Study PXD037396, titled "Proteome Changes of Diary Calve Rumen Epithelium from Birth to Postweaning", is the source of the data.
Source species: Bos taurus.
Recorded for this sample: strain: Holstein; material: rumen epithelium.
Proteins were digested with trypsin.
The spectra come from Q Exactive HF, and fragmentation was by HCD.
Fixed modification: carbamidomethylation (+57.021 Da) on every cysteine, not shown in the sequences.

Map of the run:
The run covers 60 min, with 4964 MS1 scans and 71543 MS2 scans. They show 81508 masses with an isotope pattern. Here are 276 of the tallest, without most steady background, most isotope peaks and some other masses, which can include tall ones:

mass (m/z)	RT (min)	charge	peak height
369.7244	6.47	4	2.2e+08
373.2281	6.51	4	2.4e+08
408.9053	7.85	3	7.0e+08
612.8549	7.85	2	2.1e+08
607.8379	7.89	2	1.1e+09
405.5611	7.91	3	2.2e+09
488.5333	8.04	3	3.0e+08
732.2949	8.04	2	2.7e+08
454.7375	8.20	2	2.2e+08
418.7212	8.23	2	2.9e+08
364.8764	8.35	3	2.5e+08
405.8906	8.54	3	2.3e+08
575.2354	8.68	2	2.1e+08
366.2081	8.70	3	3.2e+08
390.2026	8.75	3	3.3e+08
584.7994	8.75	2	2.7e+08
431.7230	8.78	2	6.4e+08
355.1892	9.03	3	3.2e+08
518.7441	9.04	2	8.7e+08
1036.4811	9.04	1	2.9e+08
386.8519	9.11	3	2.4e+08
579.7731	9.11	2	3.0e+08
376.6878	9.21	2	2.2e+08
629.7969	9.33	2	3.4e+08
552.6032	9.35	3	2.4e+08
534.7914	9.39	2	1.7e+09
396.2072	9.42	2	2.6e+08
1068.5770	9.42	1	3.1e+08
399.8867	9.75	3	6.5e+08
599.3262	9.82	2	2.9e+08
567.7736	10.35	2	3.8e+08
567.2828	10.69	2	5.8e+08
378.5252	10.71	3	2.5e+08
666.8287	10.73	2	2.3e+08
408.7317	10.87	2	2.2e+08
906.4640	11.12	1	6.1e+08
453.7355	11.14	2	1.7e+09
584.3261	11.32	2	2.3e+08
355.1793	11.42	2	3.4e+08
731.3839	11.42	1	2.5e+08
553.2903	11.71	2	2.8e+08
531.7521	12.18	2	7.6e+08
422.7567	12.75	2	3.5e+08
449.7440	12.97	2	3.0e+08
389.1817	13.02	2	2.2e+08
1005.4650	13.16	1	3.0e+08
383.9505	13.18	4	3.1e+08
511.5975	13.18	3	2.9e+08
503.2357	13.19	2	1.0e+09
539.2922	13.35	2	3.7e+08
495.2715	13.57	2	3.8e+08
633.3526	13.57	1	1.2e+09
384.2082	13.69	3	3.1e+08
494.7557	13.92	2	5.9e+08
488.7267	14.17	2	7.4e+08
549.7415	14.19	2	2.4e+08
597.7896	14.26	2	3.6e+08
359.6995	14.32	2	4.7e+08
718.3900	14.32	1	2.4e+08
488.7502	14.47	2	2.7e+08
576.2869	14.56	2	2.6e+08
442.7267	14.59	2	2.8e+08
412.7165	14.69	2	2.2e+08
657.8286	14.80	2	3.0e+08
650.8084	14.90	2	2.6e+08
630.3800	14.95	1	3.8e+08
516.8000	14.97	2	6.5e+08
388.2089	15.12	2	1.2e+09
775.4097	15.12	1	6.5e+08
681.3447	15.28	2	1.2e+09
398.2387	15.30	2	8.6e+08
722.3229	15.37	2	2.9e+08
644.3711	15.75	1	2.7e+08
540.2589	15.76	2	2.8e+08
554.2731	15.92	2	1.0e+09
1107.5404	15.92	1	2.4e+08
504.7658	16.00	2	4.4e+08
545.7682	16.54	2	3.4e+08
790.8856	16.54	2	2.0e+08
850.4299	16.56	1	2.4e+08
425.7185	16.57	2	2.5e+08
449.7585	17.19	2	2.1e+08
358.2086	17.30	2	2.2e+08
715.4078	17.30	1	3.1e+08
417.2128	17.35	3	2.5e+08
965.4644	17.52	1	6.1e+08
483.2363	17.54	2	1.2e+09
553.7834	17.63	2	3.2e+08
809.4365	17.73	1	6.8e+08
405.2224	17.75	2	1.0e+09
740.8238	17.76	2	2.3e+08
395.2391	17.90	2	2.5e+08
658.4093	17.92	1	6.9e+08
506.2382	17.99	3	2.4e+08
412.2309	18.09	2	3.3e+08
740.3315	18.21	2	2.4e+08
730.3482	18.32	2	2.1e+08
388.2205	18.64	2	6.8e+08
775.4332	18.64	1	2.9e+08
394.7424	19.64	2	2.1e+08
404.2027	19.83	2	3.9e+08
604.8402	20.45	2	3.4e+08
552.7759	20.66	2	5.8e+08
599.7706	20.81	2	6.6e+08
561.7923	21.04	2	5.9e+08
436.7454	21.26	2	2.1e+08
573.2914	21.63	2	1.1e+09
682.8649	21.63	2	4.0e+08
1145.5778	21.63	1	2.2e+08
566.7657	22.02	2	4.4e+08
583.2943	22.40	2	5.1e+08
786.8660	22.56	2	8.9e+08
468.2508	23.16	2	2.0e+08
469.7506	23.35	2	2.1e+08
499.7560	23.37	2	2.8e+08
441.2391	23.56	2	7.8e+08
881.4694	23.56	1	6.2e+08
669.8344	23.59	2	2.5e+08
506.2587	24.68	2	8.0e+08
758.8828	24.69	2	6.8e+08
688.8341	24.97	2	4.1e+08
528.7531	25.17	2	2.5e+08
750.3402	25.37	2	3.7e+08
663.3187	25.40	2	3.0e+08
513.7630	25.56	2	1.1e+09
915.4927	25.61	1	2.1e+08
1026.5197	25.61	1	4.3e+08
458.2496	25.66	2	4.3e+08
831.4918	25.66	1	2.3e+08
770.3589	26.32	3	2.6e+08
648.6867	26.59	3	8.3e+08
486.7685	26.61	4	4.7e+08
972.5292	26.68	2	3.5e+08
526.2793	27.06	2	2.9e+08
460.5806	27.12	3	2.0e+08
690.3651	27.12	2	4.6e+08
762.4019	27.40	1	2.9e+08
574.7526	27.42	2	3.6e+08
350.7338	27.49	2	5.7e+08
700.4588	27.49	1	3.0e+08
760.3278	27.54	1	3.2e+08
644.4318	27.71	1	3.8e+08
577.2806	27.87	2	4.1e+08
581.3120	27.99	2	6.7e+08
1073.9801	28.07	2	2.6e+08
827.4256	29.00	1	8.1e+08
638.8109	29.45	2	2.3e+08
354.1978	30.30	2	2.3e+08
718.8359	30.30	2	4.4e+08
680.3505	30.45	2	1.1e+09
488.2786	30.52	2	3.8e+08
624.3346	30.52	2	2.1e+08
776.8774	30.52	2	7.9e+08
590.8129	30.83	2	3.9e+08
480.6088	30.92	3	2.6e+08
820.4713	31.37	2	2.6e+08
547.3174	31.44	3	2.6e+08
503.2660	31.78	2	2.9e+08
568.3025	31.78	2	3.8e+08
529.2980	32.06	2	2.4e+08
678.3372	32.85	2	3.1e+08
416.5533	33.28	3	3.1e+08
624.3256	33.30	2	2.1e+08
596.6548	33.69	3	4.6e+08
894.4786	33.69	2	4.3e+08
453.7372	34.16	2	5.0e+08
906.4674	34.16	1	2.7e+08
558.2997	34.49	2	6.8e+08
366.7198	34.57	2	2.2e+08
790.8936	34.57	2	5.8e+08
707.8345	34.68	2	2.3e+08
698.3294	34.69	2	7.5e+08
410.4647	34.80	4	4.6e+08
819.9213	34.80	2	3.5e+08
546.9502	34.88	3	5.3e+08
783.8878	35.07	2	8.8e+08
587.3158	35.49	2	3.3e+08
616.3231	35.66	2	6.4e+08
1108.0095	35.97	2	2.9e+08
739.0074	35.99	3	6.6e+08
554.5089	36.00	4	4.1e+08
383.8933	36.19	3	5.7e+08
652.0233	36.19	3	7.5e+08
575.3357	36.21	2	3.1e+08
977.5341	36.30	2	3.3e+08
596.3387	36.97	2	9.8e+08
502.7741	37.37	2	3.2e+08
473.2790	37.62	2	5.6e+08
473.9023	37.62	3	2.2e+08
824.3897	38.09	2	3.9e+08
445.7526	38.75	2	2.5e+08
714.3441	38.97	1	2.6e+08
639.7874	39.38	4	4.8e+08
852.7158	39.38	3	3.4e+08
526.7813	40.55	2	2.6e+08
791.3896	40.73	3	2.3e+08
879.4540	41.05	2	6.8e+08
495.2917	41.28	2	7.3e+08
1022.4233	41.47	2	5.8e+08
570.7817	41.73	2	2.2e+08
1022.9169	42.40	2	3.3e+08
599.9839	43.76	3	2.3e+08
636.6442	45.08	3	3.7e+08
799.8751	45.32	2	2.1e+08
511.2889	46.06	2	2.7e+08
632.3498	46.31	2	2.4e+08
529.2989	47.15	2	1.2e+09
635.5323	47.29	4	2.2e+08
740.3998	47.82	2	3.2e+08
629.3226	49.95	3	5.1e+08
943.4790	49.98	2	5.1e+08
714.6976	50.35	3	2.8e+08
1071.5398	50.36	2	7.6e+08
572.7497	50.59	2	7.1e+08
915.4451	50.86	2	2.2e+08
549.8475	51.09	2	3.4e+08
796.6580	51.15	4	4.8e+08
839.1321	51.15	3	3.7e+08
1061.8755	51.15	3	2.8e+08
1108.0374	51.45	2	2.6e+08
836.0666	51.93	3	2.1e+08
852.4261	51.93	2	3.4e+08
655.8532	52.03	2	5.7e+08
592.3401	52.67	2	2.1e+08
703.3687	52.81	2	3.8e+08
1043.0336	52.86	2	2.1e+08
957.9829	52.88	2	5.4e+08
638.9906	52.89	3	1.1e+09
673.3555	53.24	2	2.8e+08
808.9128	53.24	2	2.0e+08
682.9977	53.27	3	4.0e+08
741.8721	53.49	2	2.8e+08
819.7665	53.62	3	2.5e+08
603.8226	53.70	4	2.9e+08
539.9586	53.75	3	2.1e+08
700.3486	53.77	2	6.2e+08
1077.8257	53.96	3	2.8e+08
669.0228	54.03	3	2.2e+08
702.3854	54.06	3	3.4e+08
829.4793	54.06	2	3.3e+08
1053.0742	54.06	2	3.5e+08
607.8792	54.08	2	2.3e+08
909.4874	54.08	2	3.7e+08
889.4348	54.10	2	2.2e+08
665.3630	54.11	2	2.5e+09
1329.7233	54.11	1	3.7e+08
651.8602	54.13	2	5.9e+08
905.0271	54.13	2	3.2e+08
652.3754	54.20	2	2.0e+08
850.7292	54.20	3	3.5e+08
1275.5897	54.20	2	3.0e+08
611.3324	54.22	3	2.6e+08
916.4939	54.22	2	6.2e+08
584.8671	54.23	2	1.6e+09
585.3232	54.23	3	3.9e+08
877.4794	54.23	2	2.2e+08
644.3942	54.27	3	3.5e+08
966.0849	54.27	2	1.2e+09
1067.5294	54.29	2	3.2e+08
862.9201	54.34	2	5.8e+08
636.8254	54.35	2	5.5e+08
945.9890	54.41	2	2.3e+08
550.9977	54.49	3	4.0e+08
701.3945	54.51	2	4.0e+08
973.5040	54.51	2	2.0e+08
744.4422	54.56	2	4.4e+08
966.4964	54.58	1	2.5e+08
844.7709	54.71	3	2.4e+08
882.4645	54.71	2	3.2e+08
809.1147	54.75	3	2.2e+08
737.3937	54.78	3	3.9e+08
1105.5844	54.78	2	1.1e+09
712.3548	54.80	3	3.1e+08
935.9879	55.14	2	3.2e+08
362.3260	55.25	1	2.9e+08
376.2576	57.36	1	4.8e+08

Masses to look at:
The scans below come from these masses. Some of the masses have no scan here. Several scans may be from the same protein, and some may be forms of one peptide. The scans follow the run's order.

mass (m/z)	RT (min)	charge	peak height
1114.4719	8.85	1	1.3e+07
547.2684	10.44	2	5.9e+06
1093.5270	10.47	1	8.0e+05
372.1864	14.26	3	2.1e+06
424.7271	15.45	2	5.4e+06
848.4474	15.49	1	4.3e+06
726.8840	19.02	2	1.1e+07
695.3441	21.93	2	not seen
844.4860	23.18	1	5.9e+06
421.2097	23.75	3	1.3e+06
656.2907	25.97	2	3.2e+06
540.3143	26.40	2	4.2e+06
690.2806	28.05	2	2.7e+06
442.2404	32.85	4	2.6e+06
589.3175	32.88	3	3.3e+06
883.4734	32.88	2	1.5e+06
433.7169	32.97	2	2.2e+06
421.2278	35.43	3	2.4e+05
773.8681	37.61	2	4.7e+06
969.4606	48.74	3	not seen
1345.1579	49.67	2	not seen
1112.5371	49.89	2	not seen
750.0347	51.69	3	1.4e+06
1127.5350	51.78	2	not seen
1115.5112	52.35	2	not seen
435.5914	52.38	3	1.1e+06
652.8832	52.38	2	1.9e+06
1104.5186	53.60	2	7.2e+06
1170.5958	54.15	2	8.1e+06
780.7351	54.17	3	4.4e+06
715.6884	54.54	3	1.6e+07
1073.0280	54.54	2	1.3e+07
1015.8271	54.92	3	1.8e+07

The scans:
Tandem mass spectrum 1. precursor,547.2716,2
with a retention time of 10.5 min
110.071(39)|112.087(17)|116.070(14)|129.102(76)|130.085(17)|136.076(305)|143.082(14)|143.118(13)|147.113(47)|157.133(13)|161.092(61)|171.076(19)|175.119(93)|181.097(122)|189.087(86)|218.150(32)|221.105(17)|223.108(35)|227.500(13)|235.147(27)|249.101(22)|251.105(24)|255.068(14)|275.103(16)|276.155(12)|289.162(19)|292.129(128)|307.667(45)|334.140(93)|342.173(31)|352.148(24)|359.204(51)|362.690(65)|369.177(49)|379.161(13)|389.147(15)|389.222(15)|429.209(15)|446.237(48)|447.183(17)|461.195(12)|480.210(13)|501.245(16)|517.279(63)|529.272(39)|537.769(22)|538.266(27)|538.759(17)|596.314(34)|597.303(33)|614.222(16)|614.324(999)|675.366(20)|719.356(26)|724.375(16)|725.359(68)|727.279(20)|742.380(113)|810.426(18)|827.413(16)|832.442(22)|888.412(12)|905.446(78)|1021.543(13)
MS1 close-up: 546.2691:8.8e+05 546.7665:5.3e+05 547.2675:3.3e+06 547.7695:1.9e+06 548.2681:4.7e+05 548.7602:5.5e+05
Candidate: TSYQPASPSR (confidence 0.90)
Source protein: Tripartite motif-containing protein 29 (TRIM29, A0A3Q1MGC2)
Assigned peaks: y1 175.119; y3 359.204; y4 446.237; y5 517.279; y6 614.324; y6²⁺ 307.667; y7 742.380; y8 905.446; b2 189.087; b3 352.148; b4 480.210; y3-NH3 342.173; y4-NH3 429.209; y6-H2O 596.314; y6-NH3 597.303; y7-H2O 724.375; y7-NH3 725.359; y7-H2O²⁺ 362.690; y8-NH3 888.412; b2-H2O 171.076; b3-H2O 334.140; a2 161.092; p-H2O²⁺ 538.266; p-NH3²⁺ 538.759; internal-SY-CO 223.108; internal-SY 251.105; internal-YQ 292.129; internal-SYQ 379.161; immonium R-NH3 112.087; immonium Y 136.076

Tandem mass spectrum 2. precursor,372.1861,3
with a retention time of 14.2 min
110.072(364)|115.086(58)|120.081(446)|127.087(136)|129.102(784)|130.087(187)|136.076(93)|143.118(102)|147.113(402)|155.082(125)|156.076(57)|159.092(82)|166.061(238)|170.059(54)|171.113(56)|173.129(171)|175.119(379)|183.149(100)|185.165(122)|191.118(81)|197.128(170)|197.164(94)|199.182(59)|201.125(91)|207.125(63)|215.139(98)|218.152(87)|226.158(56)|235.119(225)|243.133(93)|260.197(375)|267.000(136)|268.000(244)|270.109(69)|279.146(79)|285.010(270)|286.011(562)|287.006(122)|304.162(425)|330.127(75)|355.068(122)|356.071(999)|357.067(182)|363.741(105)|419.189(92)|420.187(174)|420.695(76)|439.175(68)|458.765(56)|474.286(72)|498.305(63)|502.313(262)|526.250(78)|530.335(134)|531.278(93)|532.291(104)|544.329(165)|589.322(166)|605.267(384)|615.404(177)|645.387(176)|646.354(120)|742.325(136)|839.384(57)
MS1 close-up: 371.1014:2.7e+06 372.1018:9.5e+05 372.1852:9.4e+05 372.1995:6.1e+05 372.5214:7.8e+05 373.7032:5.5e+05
Candidate: FKPHWDER (confidence 0.99)
Source protein: Serpin H1 (SERPINH1, Q2KJH6)
Assigned peaks: y1 175.119; y2 304.162; y3 419.189; y4 605.267; y5 742.325; y6 839.384; y6²⁺ 420.187; internal-HWD 439.175; immonium H 110.072; immonium F 120.081; immonium W 159.092

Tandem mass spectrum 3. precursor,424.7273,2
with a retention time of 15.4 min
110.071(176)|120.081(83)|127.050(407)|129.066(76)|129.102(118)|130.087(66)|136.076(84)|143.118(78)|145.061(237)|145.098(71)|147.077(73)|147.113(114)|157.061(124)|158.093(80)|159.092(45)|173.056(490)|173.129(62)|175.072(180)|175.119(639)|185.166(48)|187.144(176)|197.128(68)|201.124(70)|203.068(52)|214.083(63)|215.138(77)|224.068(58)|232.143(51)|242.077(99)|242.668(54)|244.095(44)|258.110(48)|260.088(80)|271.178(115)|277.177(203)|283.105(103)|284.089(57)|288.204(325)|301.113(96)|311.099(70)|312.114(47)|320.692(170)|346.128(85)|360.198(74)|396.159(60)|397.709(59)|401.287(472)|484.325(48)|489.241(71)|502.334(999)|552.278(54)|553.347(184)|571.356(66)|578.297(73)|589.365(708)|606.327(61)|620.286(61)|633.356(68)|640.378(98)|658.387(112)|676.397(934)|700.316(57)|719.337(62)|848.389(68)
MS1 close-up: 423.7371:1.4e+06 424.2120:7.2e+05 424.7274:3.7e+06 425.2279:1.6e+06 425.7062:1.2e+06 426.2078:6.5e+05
Candidate: GDSSTLLR (confidence 0.99)
Source protein: Tripartite motif-containing protein 29 (TRIM29, A0A3Q1MGC2)
Assigned peaks: y1 175.119; y2 288.204; y3 401.287; y4 502.334; y5 589.365; y6 676.397; b2 173.056; b3 260.088; y1-NH3 158.093; y2-NH3 271.178; y4-H2O 484.325; y4-H2O²⁺ 242.668; y5-H2O 571.356; y6-H2O 658.387; b3-H2O 242.077; a2 145.061; internal-SS-CO 147.077; internal-SS-H2O 157.061; internal-SS 175.072; internal-TL-CO 187.144; internal-TL-H2O 197.128; internal-TL 215.138

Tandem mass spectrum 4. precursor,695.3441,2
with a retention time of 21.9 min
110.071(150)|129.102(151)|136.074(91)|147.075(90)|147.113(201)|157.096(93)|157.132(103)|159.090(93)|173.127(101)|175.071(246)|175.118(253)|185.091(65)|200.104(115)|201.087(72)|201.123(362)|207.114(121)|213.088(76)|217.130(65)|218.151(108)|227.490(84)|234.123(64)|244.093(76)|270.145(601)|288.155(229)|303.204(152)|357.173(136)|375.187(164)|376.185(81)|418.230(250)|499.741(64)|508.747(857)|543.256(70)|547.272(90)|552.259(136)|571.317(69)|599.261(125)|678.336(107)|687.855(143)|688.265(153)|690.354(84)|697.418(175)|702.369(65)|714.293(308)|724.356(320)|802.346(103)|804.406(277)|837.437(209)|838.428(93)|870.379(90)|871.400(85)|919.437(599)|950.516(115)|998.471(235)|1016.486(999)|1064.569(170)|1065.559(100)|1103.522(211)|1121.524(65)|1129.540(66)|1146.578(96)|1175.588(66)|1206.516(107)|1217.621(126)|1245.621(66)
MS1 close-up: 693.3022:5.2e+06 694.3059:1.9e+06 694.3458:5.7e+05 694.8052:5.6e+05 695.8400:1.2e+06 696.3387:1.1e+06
Candidate: SSLSPNGSLEN(+0.98)GVK (confidence 0.99)
Source protein: Tripartite motif-containing protein 29 (TRIM29, A0A3Q1MGC2)
Assigned peaks: y1 147.113; y3 303.204; y4 418.230; y5 547.272; y8 804.406; b2 175.071; b3 288.155; b4 375.187; y1-H2O 129.102; y10-NH3 998.471; y10-NH3²⁺ 499.741; y11-NH3²⁺ 543.256; b3-H2O 270.145; b4-H2O 357.173; a2 147.075

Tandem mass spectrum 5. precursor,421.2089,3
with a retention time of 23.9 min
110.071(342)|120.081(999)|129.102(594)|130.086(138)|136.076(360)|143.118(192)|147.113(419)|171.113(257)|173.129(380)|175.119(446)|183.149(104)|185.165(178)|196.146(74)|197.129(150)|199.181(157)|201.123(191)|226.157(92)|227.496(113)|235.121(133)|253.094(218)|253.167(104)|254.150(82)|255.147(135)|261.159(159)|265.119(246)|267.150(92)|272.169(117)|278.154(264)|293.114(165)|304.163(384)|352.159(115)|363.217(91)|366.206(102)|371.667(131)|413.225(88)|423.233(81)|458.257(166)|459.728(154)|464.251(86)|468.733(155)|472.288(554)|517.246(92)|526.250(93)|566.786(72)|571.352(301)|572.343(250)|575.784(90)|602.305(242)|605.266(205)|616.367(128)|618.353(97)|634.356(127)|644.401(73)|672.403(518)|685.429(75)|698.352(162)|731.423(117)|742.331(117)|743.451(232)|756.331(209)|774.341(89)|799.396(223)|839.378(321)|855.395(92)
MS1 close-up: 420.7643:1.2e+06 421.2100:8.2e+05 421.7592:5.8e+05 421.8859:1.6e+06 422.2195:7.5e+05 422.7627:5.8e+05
Against scan 2, this peptide measures about 147.07 Da heavier. Shared peaks include that scan's y1, y2, y4, y5 and y6.
Candidate: FFKPHWDER (confidence 0.98)
Source protein: Serpin H1 (SERPINH1, Q2KJH6)
Assigned peaks: y1 175.119; y2 304.163; y4 605.266; y5 742.331; y5²⁺ 371.667; y6 839.378; b3 423.233; a2 267.150; internal-KPH 363.217; immonium H 110.071; immonium F 120.081

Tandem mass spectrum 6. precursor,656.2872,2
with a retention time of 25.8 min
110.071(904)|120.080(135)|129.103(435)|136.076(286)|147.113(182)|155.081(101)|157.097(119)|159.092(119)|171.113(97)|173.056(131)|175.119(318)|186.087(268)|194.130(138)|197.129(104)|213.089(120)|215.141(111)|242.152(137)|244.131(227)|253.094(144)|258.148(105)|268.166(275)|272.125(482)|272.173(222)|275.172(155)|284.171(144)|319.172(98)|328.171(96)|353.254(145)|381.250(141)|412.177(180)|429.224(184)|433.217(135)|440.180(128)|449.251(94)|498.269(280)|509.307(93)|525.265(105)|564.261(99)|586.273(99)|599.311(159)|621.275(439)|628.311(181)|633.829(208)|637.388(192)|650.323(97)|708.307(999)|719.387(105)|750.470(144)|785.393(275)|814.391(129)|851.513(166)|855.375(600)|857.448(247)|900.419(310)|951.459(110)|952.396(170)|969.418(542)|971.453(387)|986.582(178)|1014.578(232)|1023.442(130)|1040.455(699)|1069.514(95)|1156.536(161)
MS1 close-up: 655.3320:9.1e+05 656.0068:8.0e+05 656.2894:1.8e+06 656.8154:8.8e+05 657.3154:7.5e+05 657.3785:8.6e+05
Candidate: DGVANFSGMNGSR (confidence 0.99)
Source protein: LOC511106 protein (LOC511106, A8E4Q3)
Assigned peaks: y1 175.119; y3 319.172; y4 433.217; y6 621.275; y7 708.307; y8 855.375; y9 969.418; y10 1040.455; b2 173.056; b3 272.125; y9-NH3 952.396; b5-NH3 440.180; a3 244.131; immonium F 120.080

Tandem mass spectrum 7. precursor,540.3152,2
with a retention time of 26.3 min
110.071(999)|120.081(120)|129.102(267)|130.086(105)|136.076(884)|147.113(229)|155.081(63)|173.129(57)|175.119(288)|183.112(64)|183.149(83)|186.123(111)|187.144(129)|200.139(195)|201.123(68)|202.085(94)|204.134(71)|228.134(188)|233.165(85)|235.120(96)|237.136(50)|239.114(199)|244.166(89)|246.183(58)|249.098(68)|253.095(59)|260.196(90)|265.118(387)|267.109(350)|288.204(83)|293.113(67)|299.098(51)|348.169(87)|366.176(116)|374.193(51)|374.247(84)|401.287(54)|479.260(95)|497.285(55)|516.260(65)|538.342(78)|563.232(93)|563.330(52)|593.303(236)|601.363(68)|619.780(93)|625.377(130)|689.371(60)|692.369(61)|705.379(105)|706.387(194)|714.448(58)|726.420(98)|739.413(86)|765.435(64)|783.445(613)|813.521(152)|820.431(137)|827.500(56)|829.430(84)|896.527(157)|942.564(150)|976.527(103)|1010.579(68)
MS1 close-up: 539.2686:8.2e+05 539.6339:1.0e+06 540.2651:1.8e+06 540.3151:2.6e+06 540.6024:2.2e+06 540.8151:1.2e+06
Candidate: HEVININLK (confidence 0.99)
Source protein: Glutathione-dependent dehydroascorbate reductase (LOC785216, E1BJ08)
Assigned peaks: y1 147.113; y2 260.196; y4²⁺ 244.166; y5 601.363; y6 714.448; y7 813.521; y8 942.564; b2 267.109; b3 366.176; b4 479.260; b5 593.303; b6 706.387; b7 820.431; y1-H2O 129.102; y1-NH3 130.086; b2-H2O 249.098; b3-H2O 348.169; b6-NH3 689.371; a2 239.114; immonium H 110.071

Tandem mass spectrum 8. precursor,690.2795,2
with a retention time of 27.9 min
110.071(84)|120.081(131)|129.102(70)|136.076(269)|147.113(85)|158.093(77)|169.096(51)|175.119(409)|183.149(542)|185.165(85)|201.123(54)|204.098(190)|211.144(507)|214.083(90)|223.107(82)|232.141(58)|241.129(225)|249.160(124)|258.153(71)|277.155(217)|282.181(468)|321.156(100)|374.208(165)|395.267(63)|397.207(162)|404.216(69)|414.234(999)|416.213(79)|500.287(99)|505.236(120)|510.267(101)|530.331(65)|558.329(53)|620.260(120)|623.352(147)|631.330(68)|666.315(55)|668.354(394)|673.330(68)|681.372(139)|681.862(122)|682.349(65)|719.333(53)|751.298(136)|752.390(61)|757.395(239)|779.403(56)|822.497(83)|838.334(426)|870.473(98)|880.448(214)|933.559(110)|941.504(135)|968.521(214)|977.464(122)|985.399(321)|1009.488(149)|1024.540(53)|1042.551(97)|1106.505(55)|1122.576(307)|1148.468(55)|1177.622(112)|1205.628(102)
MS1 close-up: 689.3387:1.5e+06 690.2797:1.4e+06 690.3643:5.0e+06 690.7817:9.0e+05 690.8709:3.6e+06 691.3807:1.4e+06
Candidate: GSSYFSMDSGEGR (confidence 0.99)
Source protein: Tripartite motif-containing protein 29 (TRIM29, A0A3Q1MGC2)
Assigned peaks: y1 175.119; y2 232.141; y5 505.236; y6 620.260; y7 751.298; y8 838.334; y9 985.399; y10 1148.468; y1-NH3 158.093; b3-H2O 214.083; a3 204.098; immonium F 120.081; immonium Y 136.076
Looks chimeric with: TRLEQEIATYR (2+), giving b2 258.153; y4 510.267; y5 623.352; y6 752.390; y7 880.448; b8 941.504; y8 1009.488; b9 1042.551; y9 1122.576

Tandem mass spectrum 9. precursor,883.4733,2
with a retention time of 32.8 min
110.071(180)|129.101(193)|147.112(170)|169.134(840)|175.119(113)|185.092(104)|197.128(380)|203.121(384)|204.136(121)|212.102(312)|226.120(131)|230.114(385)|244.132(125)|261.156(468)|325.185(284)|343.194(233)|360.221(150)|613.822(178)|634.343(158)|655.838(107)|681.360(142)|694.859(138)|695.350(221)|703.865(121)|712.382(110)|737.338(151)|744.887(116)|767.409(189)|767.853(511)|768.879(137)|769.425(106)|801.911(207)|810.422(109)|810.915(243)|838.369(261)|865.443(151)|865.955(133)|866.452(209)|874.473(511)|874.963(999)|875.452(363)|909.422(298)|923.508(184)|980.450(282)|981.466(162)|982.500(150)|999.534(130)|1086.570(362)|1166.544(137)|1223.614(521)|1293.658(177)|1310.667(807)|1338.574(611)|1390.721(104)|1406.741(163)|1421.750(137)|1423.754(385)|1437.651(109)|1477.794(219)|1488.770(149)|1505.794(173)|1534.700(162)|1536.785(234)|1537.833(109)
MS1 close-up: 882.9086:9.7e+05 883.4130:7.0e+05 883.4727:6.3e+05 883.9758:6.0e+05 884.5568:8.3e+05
Candidate: QTLLSHYRPFYVNK (confidence 0.99)
Source protein: Tripartite motif-containing protein 29 (TRIM29, A0A3Q1MGC2)
Assigned peaks: y1 147.112; y2 261.156; y3 360.221; y6 767.409; y7 923.508; y8 1086.570; y9 1223.614; y10 1310.667; y10²⁺ 655.838; y11 1423.754; y11²⁺ 712.382; b2 230.114; b3 343.194; b8 999.534; b11 1406.741; b11²⁺ 703.865; b12 1505.794; b13²⁺ 810.422; y1-H2O 129.101; y2-NH3 244.132; y10-NH3 1293.658; b2-H2O 212.102; b3-H2O 325.185; b8-NH3 982.500; b10-NH3²⁺ 613.822; b11-H2O²⁺ 694.859; b11-NH3²⁺ 695.350; b12-NH3 1488.770; b12-NH3²⁺ 744.887; b13-NH3²⁺ 801.911; a12 1477.794; p-H2O²⁺ 874.473; p-NH3²⁺ 874.963; immonium H 110.071

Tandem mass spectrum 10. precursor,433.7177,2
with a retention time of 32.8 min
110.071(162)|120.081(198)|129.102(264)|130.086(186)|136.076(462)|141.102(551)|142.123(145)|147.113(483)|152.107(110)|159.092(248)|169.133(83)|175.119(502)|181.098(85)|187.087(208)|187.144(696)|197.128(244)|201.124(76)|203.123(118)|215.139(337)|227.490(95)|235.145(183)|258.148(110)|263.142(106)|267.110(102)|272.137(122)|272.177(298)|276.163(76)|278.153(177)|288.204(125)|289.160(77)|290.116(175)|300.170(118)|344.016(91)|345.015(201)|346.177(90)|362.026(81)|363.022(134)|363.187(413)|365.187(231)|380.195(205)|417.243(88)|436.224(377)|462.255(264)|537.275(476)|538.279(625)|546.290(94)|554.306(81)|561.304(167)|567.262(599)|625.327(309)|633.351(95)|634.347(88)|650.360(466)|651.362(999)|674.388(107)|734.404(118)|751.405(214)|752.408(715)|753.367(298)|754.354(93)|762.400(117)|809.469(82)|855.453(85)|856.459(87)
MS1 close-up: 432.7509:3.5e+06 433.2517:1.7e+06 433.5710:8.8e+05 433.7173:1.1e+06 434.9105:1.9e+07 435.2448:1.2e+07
Candidate: LWMASMK (confidence 0.95)
Source protein: Glutathione-dependent dehydroascorbate reductase (LOC785216, E1BJ08)
Assigned peaks: y1 147.113; y2 278.153; y3 365.187; y4 436.224; y5 567.262; b2 300.170; y1-H2O 129.102; y1-NH3 130.086; a2 272.177; immonium W 159.092

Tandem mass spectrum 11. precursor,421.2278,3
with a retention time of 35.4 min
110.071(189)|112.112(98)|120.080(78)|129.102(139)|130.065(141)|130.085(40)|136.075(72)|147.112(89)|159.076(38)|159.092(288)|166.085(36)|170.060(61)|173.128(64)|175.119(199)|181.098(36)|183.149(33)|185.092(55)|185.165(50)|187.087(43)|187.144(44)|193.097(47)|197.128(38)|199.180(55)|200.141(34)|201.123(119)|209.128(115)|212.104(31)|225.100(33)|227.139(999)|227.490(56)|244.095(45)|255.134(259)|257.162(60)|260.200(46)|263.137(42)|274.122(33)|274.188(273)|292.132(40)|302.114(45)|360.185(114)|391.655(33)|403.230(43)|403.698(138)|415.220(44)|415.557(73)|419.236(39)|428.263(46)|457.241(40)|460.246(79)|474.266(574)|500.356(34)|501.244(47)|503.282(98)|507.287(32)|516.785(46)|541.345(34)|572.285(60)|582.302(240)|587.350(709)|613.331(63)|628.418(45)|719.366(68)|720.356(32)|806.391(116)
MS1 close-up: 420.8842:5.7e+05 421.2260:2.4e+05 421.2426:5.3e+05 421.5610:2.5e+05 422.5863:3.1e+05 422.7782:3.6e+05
Compared with scan 9, the neutral mass is about 504.27 Da lighter. Shifted by that mass, divided by the ion's charge: scan 9's y6 to 263.137 (y2 here), y7 to 419.236 (y3 here), y8 to 582.302 (y4 here), y10 to 806.391 (y6 here), y10²⁺ to 403.698 (y6²⁺ here).
Candidate: QTLLSHYRPF (confidence 0.99)
Source protein: Tripartite motif-containing protein 29 (TRIM29, A0A3Q1MGC2)
Assigned peaks: y1 166.085; y2 263.137; y3 419.236; y4 582.302; y5 719.366; y5²⁺ 360.185; y6 806.391; y6²⁺ 403.698; y7²⁺ 460.246; y8²⁺ 516.785; b2-H2O 212.104; p-H2O³⁺ 415.220; p-NH3³⁺ 415.557; internal-LSHY 501.244; immonium H 110.071; immonium F 120.080; immonium Y 136.075

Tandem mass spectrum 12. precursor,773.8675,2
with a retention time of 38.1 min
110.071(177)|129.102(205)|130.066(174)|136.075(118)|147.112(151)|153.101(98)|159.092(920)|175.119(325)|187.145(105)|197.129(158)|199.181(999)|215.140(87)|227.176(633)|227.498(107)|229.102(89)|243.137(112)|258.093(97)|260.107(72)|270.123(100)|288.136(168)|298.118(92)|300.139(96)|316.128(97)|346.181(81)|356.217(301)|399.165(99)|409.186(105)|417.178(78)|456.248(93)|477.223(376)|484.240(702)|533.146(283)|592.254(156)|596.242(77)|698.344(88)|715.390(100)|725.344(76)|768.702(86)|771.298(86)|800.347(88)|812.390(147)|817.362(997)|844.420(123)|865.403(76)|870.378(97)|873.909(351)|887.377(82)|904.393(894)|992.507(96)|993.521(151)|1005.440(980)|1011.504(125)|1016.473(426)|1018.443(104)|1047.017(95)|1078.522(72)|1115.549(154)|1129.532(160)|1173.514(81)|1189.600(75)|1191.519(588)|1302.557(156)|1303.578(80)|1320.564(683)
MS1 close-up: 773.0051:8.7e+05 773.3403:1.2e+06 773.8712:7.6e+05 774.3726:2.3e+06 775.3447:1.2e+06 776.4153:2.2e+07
Candidate: LIEWTSPQN(+0.98)MGNR (confidence 0.98)
Source protein: LOC511106 protein (LOC511106, A8E4Q3)
Assigned peaks: y1 175.119; y3 346.181; y4 477.223; y5 592.254; y7 817.362; y7²⁺ 409.186; y8 904.393; y9 1005.440; y10 1191.519; y11 1320.564; b2 227.176; b3 356.217; y10-H2O 1173.514; y11-H2O 1302.557; a2 199.181; internal-WT-H2O 270.123; internal-WT 288.136; internal-EW-H2O 298.118; internal-EW 316.128; internal-EWT-H2O 399.165; internal-EWT 417.178; immonium W 159.092

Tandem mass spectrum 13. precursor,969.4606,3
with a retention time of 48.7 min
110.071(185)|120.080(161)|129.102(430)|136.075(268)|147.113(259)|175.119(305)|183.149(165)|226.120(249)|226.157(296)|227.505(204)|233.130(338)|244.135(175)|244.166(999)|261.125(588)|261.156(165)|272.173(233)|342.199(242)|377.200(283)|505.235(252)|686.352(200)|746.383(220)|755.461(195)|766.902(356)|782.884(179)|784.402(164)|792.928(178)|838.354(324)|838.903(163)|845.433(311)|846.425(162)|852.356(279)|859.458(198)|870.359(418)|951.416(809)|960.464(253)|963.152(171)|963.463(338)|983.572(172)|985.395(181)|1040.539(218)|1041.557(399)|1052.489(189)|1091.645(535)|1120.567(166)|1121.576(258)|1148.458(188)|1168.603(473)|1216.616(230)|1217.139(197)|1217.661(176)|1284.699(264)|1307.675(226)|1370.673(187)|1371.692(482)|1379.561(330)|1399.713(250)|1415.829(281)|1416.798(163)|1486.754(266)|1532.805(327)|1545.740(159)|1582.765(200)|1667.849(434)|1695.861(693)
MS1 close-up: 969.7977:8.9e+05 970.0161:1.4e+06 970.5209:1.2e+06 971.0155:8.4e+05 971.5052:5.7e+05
Relative to scan 8, the neutral mass is about 1526.82 Da heavier. Recurring here: that scan's y1, y5, y9 and y10.
Candidate: RPIIQFVESVDDKGSSYFSMDSGEGR (confidence 0.90)
Source protein: Tripartite motif-containing protein 29 (TRIM29, A0A3Q1MGC2)
Assigned peaks: y1 175.119; y5 505.235; y9 985.395; y10 1148.458; y13 1379.561; b6 755.461; b8 983.572; b11 1284.699; b12 1399.713; b14²⁺ 792.928; b14-NH3²⁺ 784.402; p-H2O³⁺ 963.463; immonium F 120.080; immonium Y 136.075

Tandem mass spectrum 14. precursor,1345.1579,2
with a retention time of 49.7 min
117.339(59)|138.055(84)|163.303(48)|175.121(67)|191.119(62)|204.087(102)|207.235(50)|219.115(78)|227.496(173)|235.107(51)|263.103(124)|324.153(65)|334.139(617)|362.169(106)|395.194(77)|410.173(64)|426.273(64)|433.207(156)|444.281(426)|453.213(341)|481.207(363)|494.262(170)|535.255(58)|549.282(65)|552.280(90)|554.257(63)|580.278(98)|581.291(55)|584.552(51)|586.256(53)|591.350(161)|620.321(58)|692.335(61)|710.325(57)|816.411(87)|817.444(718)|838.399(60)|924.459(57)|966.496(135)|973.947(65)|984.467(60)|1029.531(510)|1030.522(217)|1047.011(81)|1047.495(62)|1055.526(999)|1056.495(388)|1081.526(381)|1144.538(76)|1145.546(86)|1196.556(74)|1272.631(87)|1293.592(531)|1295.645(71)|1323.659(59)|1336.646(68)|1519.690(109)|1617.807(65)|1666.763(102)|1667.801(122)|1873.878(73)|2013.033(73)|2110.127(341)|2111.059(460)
Candidate: AFDFVPPEAVSEQKDPDPEFPTVK (confidence 0.90)
Source protein: PGM2 protein (PGM2, A6QQ11)
Assigned peaks: y4 444.281; y5 591.350; y7 817.444; y9 1029.531; y10 1144.538; y11 1272.631; y19²⁺ 1055.526; b2 219.115; b3 334.139; b4 481.207; b5 580.278; y4-H2O 426.273; y12-NH3²⁺ 692.335; y19-NH3²⁺ 1047.011; a2 191.119; a4 453.213; a5 552.280; p-NH3²⁺ 1336.646; internal-FD-CO 235.107; internal-FD 263.103; internal-PPE 324.153; internal-DFV 362.169; internal-PPEA 395.194; internal-FDF 410.173; internal-PPEAV 494.262; internal-PPEAVS 581.291; y10 M+1 1145.546

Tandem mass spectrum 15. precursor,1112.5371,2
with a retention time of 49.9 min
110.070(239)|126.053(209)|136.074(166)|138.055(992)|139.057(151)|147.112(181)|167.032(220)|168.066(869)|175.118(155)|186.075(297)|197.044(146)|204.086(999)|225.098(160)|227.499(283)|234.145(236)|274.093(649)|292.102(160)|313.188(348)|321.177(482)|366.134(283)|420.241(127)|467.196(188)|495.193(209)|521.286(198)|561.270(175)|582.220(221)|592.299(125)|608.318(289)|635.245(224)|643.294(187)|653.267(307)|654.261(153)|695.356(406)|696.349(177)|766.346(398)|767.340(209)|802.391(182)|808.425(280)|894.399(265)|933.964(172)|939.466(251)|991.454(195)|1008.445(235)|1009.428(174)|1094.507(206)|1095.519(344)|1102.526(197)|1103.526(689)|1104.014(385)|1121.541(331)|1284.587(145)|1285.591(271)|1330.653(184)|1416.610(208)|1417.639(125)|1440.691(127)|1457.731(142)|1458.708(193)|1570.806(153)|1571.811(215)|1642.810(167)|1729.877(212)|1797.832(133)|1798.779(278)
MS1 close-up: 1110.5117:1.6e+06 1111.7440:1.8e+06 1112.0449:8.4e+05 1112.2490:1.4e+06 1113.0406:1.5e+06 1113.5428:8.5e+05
Candidate: none found

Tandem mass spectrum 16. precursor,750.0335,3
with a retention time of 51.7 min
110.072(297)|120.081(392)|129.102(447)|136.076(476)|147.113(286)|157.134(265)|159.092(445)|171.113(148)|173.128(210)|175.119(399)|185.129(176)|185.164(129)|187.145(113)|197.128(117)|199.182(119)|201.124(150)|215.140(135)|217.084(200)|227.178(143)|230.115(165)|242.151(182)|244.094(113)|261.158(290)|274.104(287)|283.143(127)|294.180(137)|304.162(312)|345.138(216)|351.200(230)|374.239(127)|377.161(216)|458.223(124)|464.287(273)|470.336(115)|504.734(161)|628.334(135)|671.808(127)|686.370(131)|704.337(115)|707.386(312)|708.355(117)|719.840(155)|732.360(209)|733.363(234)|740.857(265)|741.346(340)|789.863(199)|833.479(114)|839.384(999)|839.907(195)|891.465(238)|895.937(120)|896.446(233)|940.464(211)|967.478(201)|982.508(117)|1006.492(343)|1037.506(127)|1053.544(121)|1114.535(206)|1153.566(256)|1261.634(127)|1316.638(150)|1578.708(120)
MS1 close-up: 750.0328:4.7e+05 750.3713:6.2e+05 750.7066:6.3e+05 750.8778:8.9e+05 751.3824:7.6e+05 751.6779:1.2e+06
Against scan 5, this peptide measures about 986.47 Da heavier. Shared peaks include that scan's y1, y2 and y6.
Candidate: TDGALLVN(+0.98)AMFFKPHWDER (confidence 0.98)
Source protein: Serpin H1 (SERPINH1, Q2KJH6)
Assigned peaks: y1 175.119; y2 304.162; y6 839.384; y7 967.478; y8 1114.535; y9 1261.634; y11²⁺ 732.360; y12 1578.708; y12²⁺ 789.863; y14²⁺ 895.937; b2 217.084; b3 274.104; b4 345.138; b5 458.223; b18²⁺ 1037.506; internal-GAL 242.151; internal-DGA 244.094; immonium H 110.072; immonium F 120.081; immonium W 159.092; y14²⁺ M+1 896.446

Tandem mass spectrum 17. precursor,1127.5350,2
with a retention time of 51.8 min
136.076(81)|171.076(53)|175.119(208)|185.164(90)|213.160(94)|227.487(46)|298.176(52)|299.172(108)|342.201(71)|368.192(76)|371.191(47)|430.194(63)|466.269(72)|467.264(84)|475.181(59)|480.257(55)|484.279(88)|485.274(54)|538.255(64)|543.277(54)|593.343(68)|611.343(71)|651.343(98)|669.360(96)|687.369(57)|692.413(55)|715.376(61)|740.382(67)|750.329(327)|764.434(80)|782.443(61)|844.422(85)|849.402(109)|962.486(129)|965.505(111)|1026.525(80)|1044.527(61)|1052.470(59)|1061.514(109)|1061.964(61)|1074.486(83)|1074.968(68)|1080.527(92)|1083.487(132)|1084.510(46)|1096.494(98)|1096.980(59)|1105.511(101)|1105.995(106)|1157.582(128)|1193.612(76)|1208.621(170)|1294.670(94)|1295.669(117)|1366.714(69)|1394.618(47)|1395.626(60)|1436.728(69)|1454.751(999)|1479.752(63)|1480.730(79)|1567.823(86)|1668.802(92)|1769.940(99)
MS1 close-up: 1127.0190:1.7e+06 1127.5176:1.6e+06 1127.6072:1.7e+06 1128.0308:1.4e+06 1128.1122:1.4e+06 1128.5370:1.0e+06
Candidate: IVEMGDENATLDGTDVLFTGR picked at isotope +1 (confidence 0.45) / IVEMGDEN(+0.98)ATLDGTDVLFTGR (confidence 0.40) / something unlisted (confidence 0.15)
Source protein: Putative hydrolase DDAH2 (DDAH2, Q3SX44)
Assigned peaks under the best match: y1 175.119; y4 480.257; y5 593.343; y6 692.413; y9 965.505; y10 1080.527; y11 1193.612; y12 1294.670; y14 1479.752; y14²⁺ 740.382; b2 213.160; b3 342.201; y20-NH3²⁺ 1061.964; a2 185.164; y12 M+1 1295.669

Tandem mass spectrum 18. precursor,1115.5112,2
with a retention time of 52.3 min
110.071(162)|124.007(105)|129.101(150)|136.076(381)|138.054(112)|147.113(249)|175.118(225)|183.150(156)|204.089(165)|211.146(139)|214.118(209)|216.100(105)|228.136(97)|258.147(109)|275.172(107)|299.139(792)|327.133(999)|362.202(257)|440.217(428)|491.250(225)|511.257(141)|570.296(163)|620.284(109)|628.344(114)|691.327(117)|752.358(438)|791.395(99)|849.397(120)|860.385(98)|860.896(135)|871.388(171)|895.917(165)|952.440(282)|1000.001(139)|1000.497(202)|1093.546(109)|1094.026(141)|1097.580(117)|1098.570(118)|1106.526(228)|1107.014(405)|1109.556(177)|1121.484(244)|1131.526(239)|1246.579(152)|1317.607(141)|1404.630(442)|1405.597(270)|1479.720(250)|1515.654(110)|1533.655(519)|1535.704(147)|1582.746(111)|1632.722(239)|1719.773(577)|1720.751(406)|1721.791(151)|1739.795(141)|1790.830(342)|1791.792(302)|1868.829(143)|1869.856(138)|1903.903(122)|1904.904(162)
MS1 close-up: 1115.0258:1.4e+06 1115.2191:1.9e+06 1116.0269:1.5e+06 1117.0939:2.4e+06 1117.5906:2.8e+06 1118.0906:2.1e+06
Candidate: YYLASVESADFISAAEESQK, carrying a sodium ion in place of a proton (+21.982 Da) at an undetermined site (confidence 0.90)
Source protein: LOC511106 protein (LOC511106, A8E4Q3)
Assigned peaks: y1 147.113; y2 275.172; y3 362.202; y4 491.250; y5 620.284; y6 691.327; y8 849.397; y10 1109.556; y11 1246.579; y12 1317.607; y13 1404.630; y14 1533.655; y15 1632.722; y16 1719.773; y16²⁺ 860.385; y17 1790.830; y17²⁺ 895.917; y18 1903.903; y18²⁺ 952.440; b2 327.133; b3 440.217; b4 511.257; b10 1121.484; b16 1739.795; b17 1868.829; y1-H2O 129.101; y2-NH3 258.147; y14-H2O 1515.654; b16-H2O 1721.791; a2 299.139; p-H2O²⁺ 1106.526; p-NH3²⁺ 1107.014; internal-SQ 216.100; immonium Y 136.076; y18 M+1 1904.904

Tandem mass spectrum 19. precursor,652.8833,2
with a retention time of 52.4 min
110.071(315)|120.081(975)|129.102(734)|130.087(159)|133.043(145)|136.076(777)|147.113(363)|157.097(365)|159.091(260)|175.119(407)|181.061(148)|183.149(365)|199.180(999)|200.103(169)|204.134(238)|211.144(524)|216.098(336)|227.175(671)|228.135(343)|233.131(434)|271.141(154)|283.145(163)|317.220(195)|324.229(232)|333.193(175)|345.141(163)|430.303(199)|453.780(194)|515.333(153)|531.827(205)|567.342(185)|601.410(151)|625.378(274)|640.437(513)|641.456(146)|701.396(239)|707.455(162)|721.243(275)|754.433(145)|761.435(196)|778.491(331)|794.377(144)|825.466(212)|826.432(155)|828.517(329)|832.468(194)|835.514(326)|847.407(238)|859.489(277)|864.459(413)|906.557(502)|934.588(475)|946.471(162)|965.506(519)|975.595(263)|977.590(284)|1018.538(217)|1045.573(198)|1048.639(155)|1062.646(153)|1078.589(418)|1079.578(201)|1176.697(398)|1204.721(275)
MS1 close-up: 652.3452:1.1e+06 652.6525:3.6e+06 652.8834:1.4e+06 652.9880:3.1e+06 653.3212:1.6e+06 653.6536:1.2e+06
Candidate: LLLTYADNILR (confidence 0.90)
Assigned peaks: y1 175.119; y4 515.333; y6 701.396; y7 864.459; y8 965.506; y9 1078.589; b2 227.175; a2 199.180; immonium Y 136.076
Looks chimeric with: LIHFSGVALGEACTIVLR (3+), giving y6 761.435; b8 825.466; y7 832.468; y9 1018.538

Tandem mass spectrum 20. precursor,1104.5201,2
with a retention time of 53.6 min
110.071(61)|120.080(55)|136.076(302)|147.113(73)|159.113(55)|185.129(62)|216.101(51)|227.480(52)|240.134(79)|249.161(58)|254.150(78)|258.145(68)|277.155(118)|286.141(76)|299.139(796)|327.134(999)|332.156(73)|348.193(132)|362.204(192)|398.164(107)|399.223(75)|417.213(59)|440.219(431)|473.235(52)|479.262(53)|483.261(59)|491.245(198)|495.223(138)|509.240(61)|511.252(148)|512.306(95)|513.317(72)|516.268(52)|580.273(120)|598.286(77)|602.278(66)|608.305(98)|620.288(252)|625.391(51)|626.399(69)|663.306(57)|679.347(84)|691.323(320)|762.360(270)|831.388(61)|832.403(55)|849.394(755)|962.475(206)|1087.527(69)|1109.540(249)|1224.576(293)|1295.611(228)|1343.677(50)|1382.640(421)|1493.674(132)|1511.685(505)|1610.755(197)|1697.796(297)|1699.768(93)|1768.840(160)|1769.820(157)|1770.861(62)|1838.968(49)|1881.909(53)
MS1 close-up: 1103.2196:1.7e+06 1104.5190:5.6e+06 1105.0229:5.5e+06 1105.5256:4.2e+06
Relative to scan 18, the neutral mass is about 21.98 Da lighter. Shared peaks include that scan's b4, y1, y3, y4, y5, y6, y8 and y10. Shifted by that mass: that scan's y11 to 1224.576, y12 to 1295.611, y13 to 1382.640, y14 to 1511.685, y15 to 1610.755.
Candidate: YYLASVESADFISAAEESQK (confidence 0.99)
Source protein: LOC511106 protein (LOC511106, A8E4Q3)
Assigned peaks: y1 147.113; y3 362.204; y4 491.245; y5 620.288; y6 691.323; y7 762.360; y8 849.394; y9 962.475; y10 1109.540; y11 1224.576; y12 1295.611; y13 1382.640; y14 1511.685; y15 1610.755; y16 1697.796; y17 1768.840; y18 1881.909; b2 327.134; b3 440.219; b4 511.252; b5 598.286; y2-NH3 258.145; y4-H2O 473.235; y5-H2O 602.278; y8-H2O 831.388; y14-H2O 1493.674; b5-H2O 580.273; b6-H2O 679.347; b16-H2O 1699.768; a2 299.139; a4 483.261; internal-LA 185.129; internal-YL-CO 249.161; internal-YL 277.155; internal-YLA 348.193; immonium F 120.080; immonium Y 136.076

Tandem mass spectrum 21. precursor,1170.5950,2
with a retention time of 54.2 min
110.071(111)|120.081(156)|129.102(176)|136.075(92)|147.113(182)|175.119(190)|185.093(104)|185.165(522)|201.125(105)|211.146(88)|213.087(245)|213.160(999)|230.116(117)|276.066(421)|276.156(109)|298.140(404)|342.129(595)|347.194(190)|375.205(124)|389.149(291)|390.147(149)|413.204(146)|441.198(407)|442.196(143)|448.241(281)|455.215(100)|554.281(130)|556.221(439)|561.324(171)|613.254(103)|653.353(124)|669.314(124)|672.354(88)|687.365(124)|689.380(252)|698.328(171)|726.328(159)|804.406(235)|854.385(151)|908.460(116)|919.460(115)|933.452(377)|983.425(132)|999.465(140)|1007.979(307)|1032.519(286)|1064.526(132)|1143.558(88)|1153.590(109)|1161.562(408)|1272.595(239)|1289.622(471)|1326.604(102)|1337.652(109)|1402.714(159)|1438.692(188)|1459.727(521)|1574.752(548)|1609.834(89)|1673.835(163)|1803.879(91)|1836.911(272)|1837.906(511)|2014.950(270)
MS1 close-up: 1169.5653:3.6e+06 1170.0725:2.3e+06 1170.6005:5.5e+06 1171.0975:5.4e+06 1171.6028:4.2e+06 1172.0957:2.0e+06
Candidate: VLLPDEVDGLQEVEDQLTAEK (confidence 0.99)
Source protein: LOC511106 protein (LOC511106, A8E4Q3)
Assigned peaks: y1 147.113; y2 276.156; y3 347.194; y4 448.241; y5 561.324; y6 689.380; y7 804.406; y8 933.452; y9 1032.519; y10 1161.562; y11 1289.622; y12 1402.714; y13 1459.727; y14 1574.752; y15 1673.835; y18 2014.950; y18²⁺ 1007.979; y19²⁺ 1064.526; b2 213.160; y1-H2O 129.102; y6-NH3 672.354; y10-H2O 1143.558; y11-NH3 1272.595; y18-NH3²⁺ 999.465; a2 185.165; internal-PD-CO 185.093; internal-LP 211.146; internal-PD 213.087; internal-PDE 342.129; internal-PDEV 441.198; internal-LPDE 455.215; internal-PDEVD 556.221

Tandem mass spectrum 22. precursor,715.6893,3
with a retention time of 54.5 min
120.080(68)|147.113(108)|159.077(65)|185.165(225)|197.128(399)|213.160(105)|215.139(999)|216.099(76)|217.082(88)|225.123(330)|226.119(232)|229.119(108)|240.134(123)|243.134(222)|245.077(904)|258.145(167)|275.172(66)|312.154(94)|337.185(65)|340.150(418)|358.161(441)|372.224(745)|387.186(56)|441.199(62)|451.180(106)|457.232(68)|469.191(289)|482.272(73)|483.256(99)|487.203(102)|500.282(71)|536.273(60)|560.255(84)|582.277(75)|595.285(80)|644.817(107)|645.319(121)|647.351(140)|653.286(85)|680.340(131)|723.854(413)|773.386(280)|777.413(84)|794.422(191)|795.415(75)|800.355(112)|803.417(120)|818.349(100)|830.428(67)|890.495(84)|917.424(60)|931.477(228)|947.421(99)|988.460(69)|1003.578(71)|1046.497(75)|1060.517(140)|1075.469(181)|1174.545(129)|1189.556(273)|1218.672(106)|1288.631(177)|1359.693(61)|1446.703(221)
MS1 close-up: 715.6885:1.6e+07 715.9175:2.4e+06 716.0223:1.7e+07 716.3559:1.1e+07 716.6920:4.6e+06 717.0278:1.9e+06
Candidate: ELDELVSAVEEHFFQPQK (confidence 0.99)
Source protein: PGM2 protein (PGM2, A6QQ11)
Assigned peaks: y1 147.113; y2 275.172; y3 372.224; y4 500.282; y5 647.351; y6 794.422; y7 931.477; y8 1060.517; y9 1189.556; y9²⁺ 595.285; y10 1288.631; y10²⁺ 644.817; y11²⁺ 680.340; y12 1446.703; y12²⁺ 723.854; y13²⁺ 773.386; b2 243.134; b3 358.161; b4 487.203; y2-NH3 258.145; y4-H2O 482.272; y4-NH3 483.256; b2-H2O 225.123; b3-H2O 340.150; b4-H2O 469.191; b5-H2O 582.277; a2 215.139; internal-SA 159.077; internal-LV-CO 185.165; internal-LV 213.160; internal-DE-CO 217.082; internal-QP 226.119; internal-LD 229.119; internal-DE 245.077; internal-SAVE 387.186; internal-DELV 457.232; immonium F 120.080; y10²⁺ M+1 645.319

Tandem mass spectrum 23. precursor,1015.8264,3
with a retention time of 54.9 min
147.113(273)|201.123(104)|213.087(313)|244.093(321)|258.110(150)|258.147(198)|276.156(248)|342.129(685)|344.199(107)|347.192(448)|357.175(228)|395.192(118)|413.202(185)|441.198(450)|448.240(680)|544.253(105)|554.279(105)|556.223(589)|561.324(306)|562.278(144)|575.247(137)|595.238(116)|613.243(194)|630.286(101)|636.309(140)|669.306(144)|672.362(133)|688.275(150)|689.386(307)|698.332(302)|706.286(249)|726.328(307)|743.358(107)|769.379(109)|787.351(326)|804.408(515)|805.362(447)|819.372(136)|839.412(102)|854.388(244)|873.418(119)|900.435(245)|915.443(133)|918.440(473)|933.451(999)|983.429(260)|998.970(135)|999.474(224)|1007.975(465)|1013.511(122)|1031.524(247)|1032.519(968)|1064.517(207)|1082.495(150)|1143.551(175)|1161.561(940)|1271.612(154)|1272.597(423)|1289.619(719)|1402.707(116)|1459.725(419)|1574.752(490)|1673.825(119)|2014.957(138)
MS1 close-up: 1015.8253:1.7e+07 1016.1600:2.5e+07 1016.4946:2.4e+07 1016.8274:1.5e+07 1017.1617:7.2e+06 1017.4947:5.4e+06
Relative to scan 21, this peptide measures about 705.28 Da heavier. Shared peaks include scan 21's y11, y12, y13, y14, y15, y18, y18²⁺ and y19²⁺. Moved by the same mass: that scan's b2 to 918.440 (b9 here).
Candidate: GGELSMMVLLPDEVDGLQEVEDQLTAEK (confidence 0.99)
Source protein: LOC511106 protein (LOC511106, A8E4Q3)
Assigned peaks: y1 147.113; y2 276.156; y3 347.192; y4 448.240; y5 561.324; y6 689.386; y7 804.408; y8 933.451; y9 1032.519; y10 1161.561; y11 1289.619; y12 1402.707; y13 1459.725; y14 1574.752; y15 1673.825; y18 2014.957; y18²⁺ 1007.975; y19²⁺ 1064.517; b3 244.093; b4 357.175; b6 575.247; b7 706.286; b8 805.362; b9 918.440; b10 1031.524; y2-H2O 258.147; y6-NH3 672.362; y8-H2O 915.443; y10-H2O 1143.551; y11-H2O 1271.612; y11-NH3 1272.597; y11-H2O²⁺ 636.309; y18-H2O²⁺ 998.970; b7-H2O 688.275; b8-H2O 787.351; b9-H2O 900.435; b10-H2O 1013.511; internal-LS 201.123; internal-PD 213.087; internal-QE 258.110; internal-PDE 342.129; internal-MVL 344.199; internal-PDEV 441.198; internal-PDEVD 556.223; internal-PDEVDG 613.243; y18-H2O²⁺ M+1 999.474

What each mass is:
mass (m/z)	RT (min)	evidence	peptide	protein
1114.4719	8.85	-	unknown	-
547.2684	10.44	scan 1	TSYQPASPSR	TRIM29
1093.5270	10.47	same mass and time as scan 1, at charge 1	TSYQPASPSR	TRIM29
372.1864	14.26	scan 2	FKPHWDER	SERPINH1
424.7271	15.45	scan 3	GDSSTLLR	TRIM29
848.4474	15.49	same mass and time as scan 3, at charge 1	GDSSTLLR	TRIM29
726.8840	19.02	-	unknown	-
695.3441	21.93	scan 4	SSLSPNGSLEN(+0.98)GVK	TRIM29
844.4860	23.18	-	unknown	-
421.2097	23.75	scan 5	FFKPHWDER	SERPINH1
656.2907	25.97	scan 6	DGVANFSGMNGSR	LOC511106 protein (A8E4Q3)
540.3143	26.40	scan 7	HEVININLK	Glutathione-dependent dehydroascorbate reductase (E1BJ08)
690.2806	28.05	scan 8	GSSYFSMDSGEGR	TRIM29
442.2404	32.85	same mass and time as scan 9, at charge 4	QTLLSHYRPFYVNK	TRIM29
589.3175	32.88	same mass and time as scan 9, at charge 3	QTLLSHYRPFYVNK	TRIM29
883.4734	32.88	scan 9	QTLLSHYRPFYVNK	TRIM29
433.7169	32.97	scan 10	LWMASMK	Glutathione-dependent dehydroascorbate reductase (E1BJ08)
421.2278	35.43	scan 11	QTLLSHYRPF	TRIM29
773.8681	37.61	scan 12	LIEWTSPQN(+0.98)MGNR	LOC511106 protein (A8E4Q3)
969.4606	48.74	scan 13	RPIIQFVESVDDKGSSYFSMDSGEGR	TRIM29
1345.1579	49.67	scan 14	AFDFVPPEAVSEQKDPDPEFPTVK	PGM2
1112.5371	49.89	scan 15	unknown	-
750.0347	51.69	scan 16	TDGALLVN(+0.98)AMFFKPHWDER	SERPINH1
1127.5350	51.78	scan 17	IVEMGDENATLDGTDVLFTGR picked at isotope +1 (uncertain)	DDAH2
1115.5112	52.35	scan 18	YYLASVESADFISAAEESQK, carrying a sodium ion in place of a proton (+21.982 Da) at an undetermined site	LOC511106 protein (A8E4Q3)
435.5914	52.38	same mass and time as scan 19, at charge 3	LLLTYADNILR	-
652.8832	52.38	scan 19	LLLTYADNILR	-
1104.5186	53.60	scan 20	YYLASVESADFISAAEESQK	LOC511106 protein (A8E4Q3)
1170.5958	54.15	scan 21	VLLPDEVDGLQEVEDQLTAEK	LOC511106 protein (A8E4Q3)
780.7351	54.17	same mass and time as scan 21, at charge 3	VLLPDEVDGLQEVEDQLTAEK	LOC511106 protein (A8E4Q3)
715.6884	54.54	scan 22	ELDELVSAVEEHFFQPQK	PGM2
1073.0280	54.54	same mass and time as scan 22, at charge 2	ELDELVSAVEEHFFQPQK	PGM2
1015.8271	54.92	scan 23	GGELSMMVLLPDEVDGLQEVEDQLTAEK	LOC511106 protein (A8E4Q3)

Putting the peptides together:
- Scans 1, 3, 4, 8, 9, 11 and 13: 7 peptides of Tripartite motif-containing protein 29 (TRIM29, A0A3Q1MGC2). These scans cover residues 21-34, 77-102, 156-163, 483-492 and 594-607 of its 617 residues.
- Scans 2, 5 and 16: 3 peptides of Serpin H1 (SERPINH1, Q2KJH6). These scans cover residues 195-213 of its 418 residues.
- Scans 6, 12, 18, 20, 21 and 23: 5 peptides of LOC511106 protein (LOC511106, A8E4Q3). These scans cover residues 126-145, 237-277 and 309-321 of its 389 residues.
- Scans 7 and 10: 2 peptides of Glutathione-dependent dehydroascorbate reductase (LOC785216, E1BJ08). These scans cover residues 152-160 and 304-310 of its 572 residues.
- Scans 14 and 22: 2 peptides of PGM2 protein (PGM2, A6QQ11). These scans cover residues 284-307 and 602-619 of its 627 residues.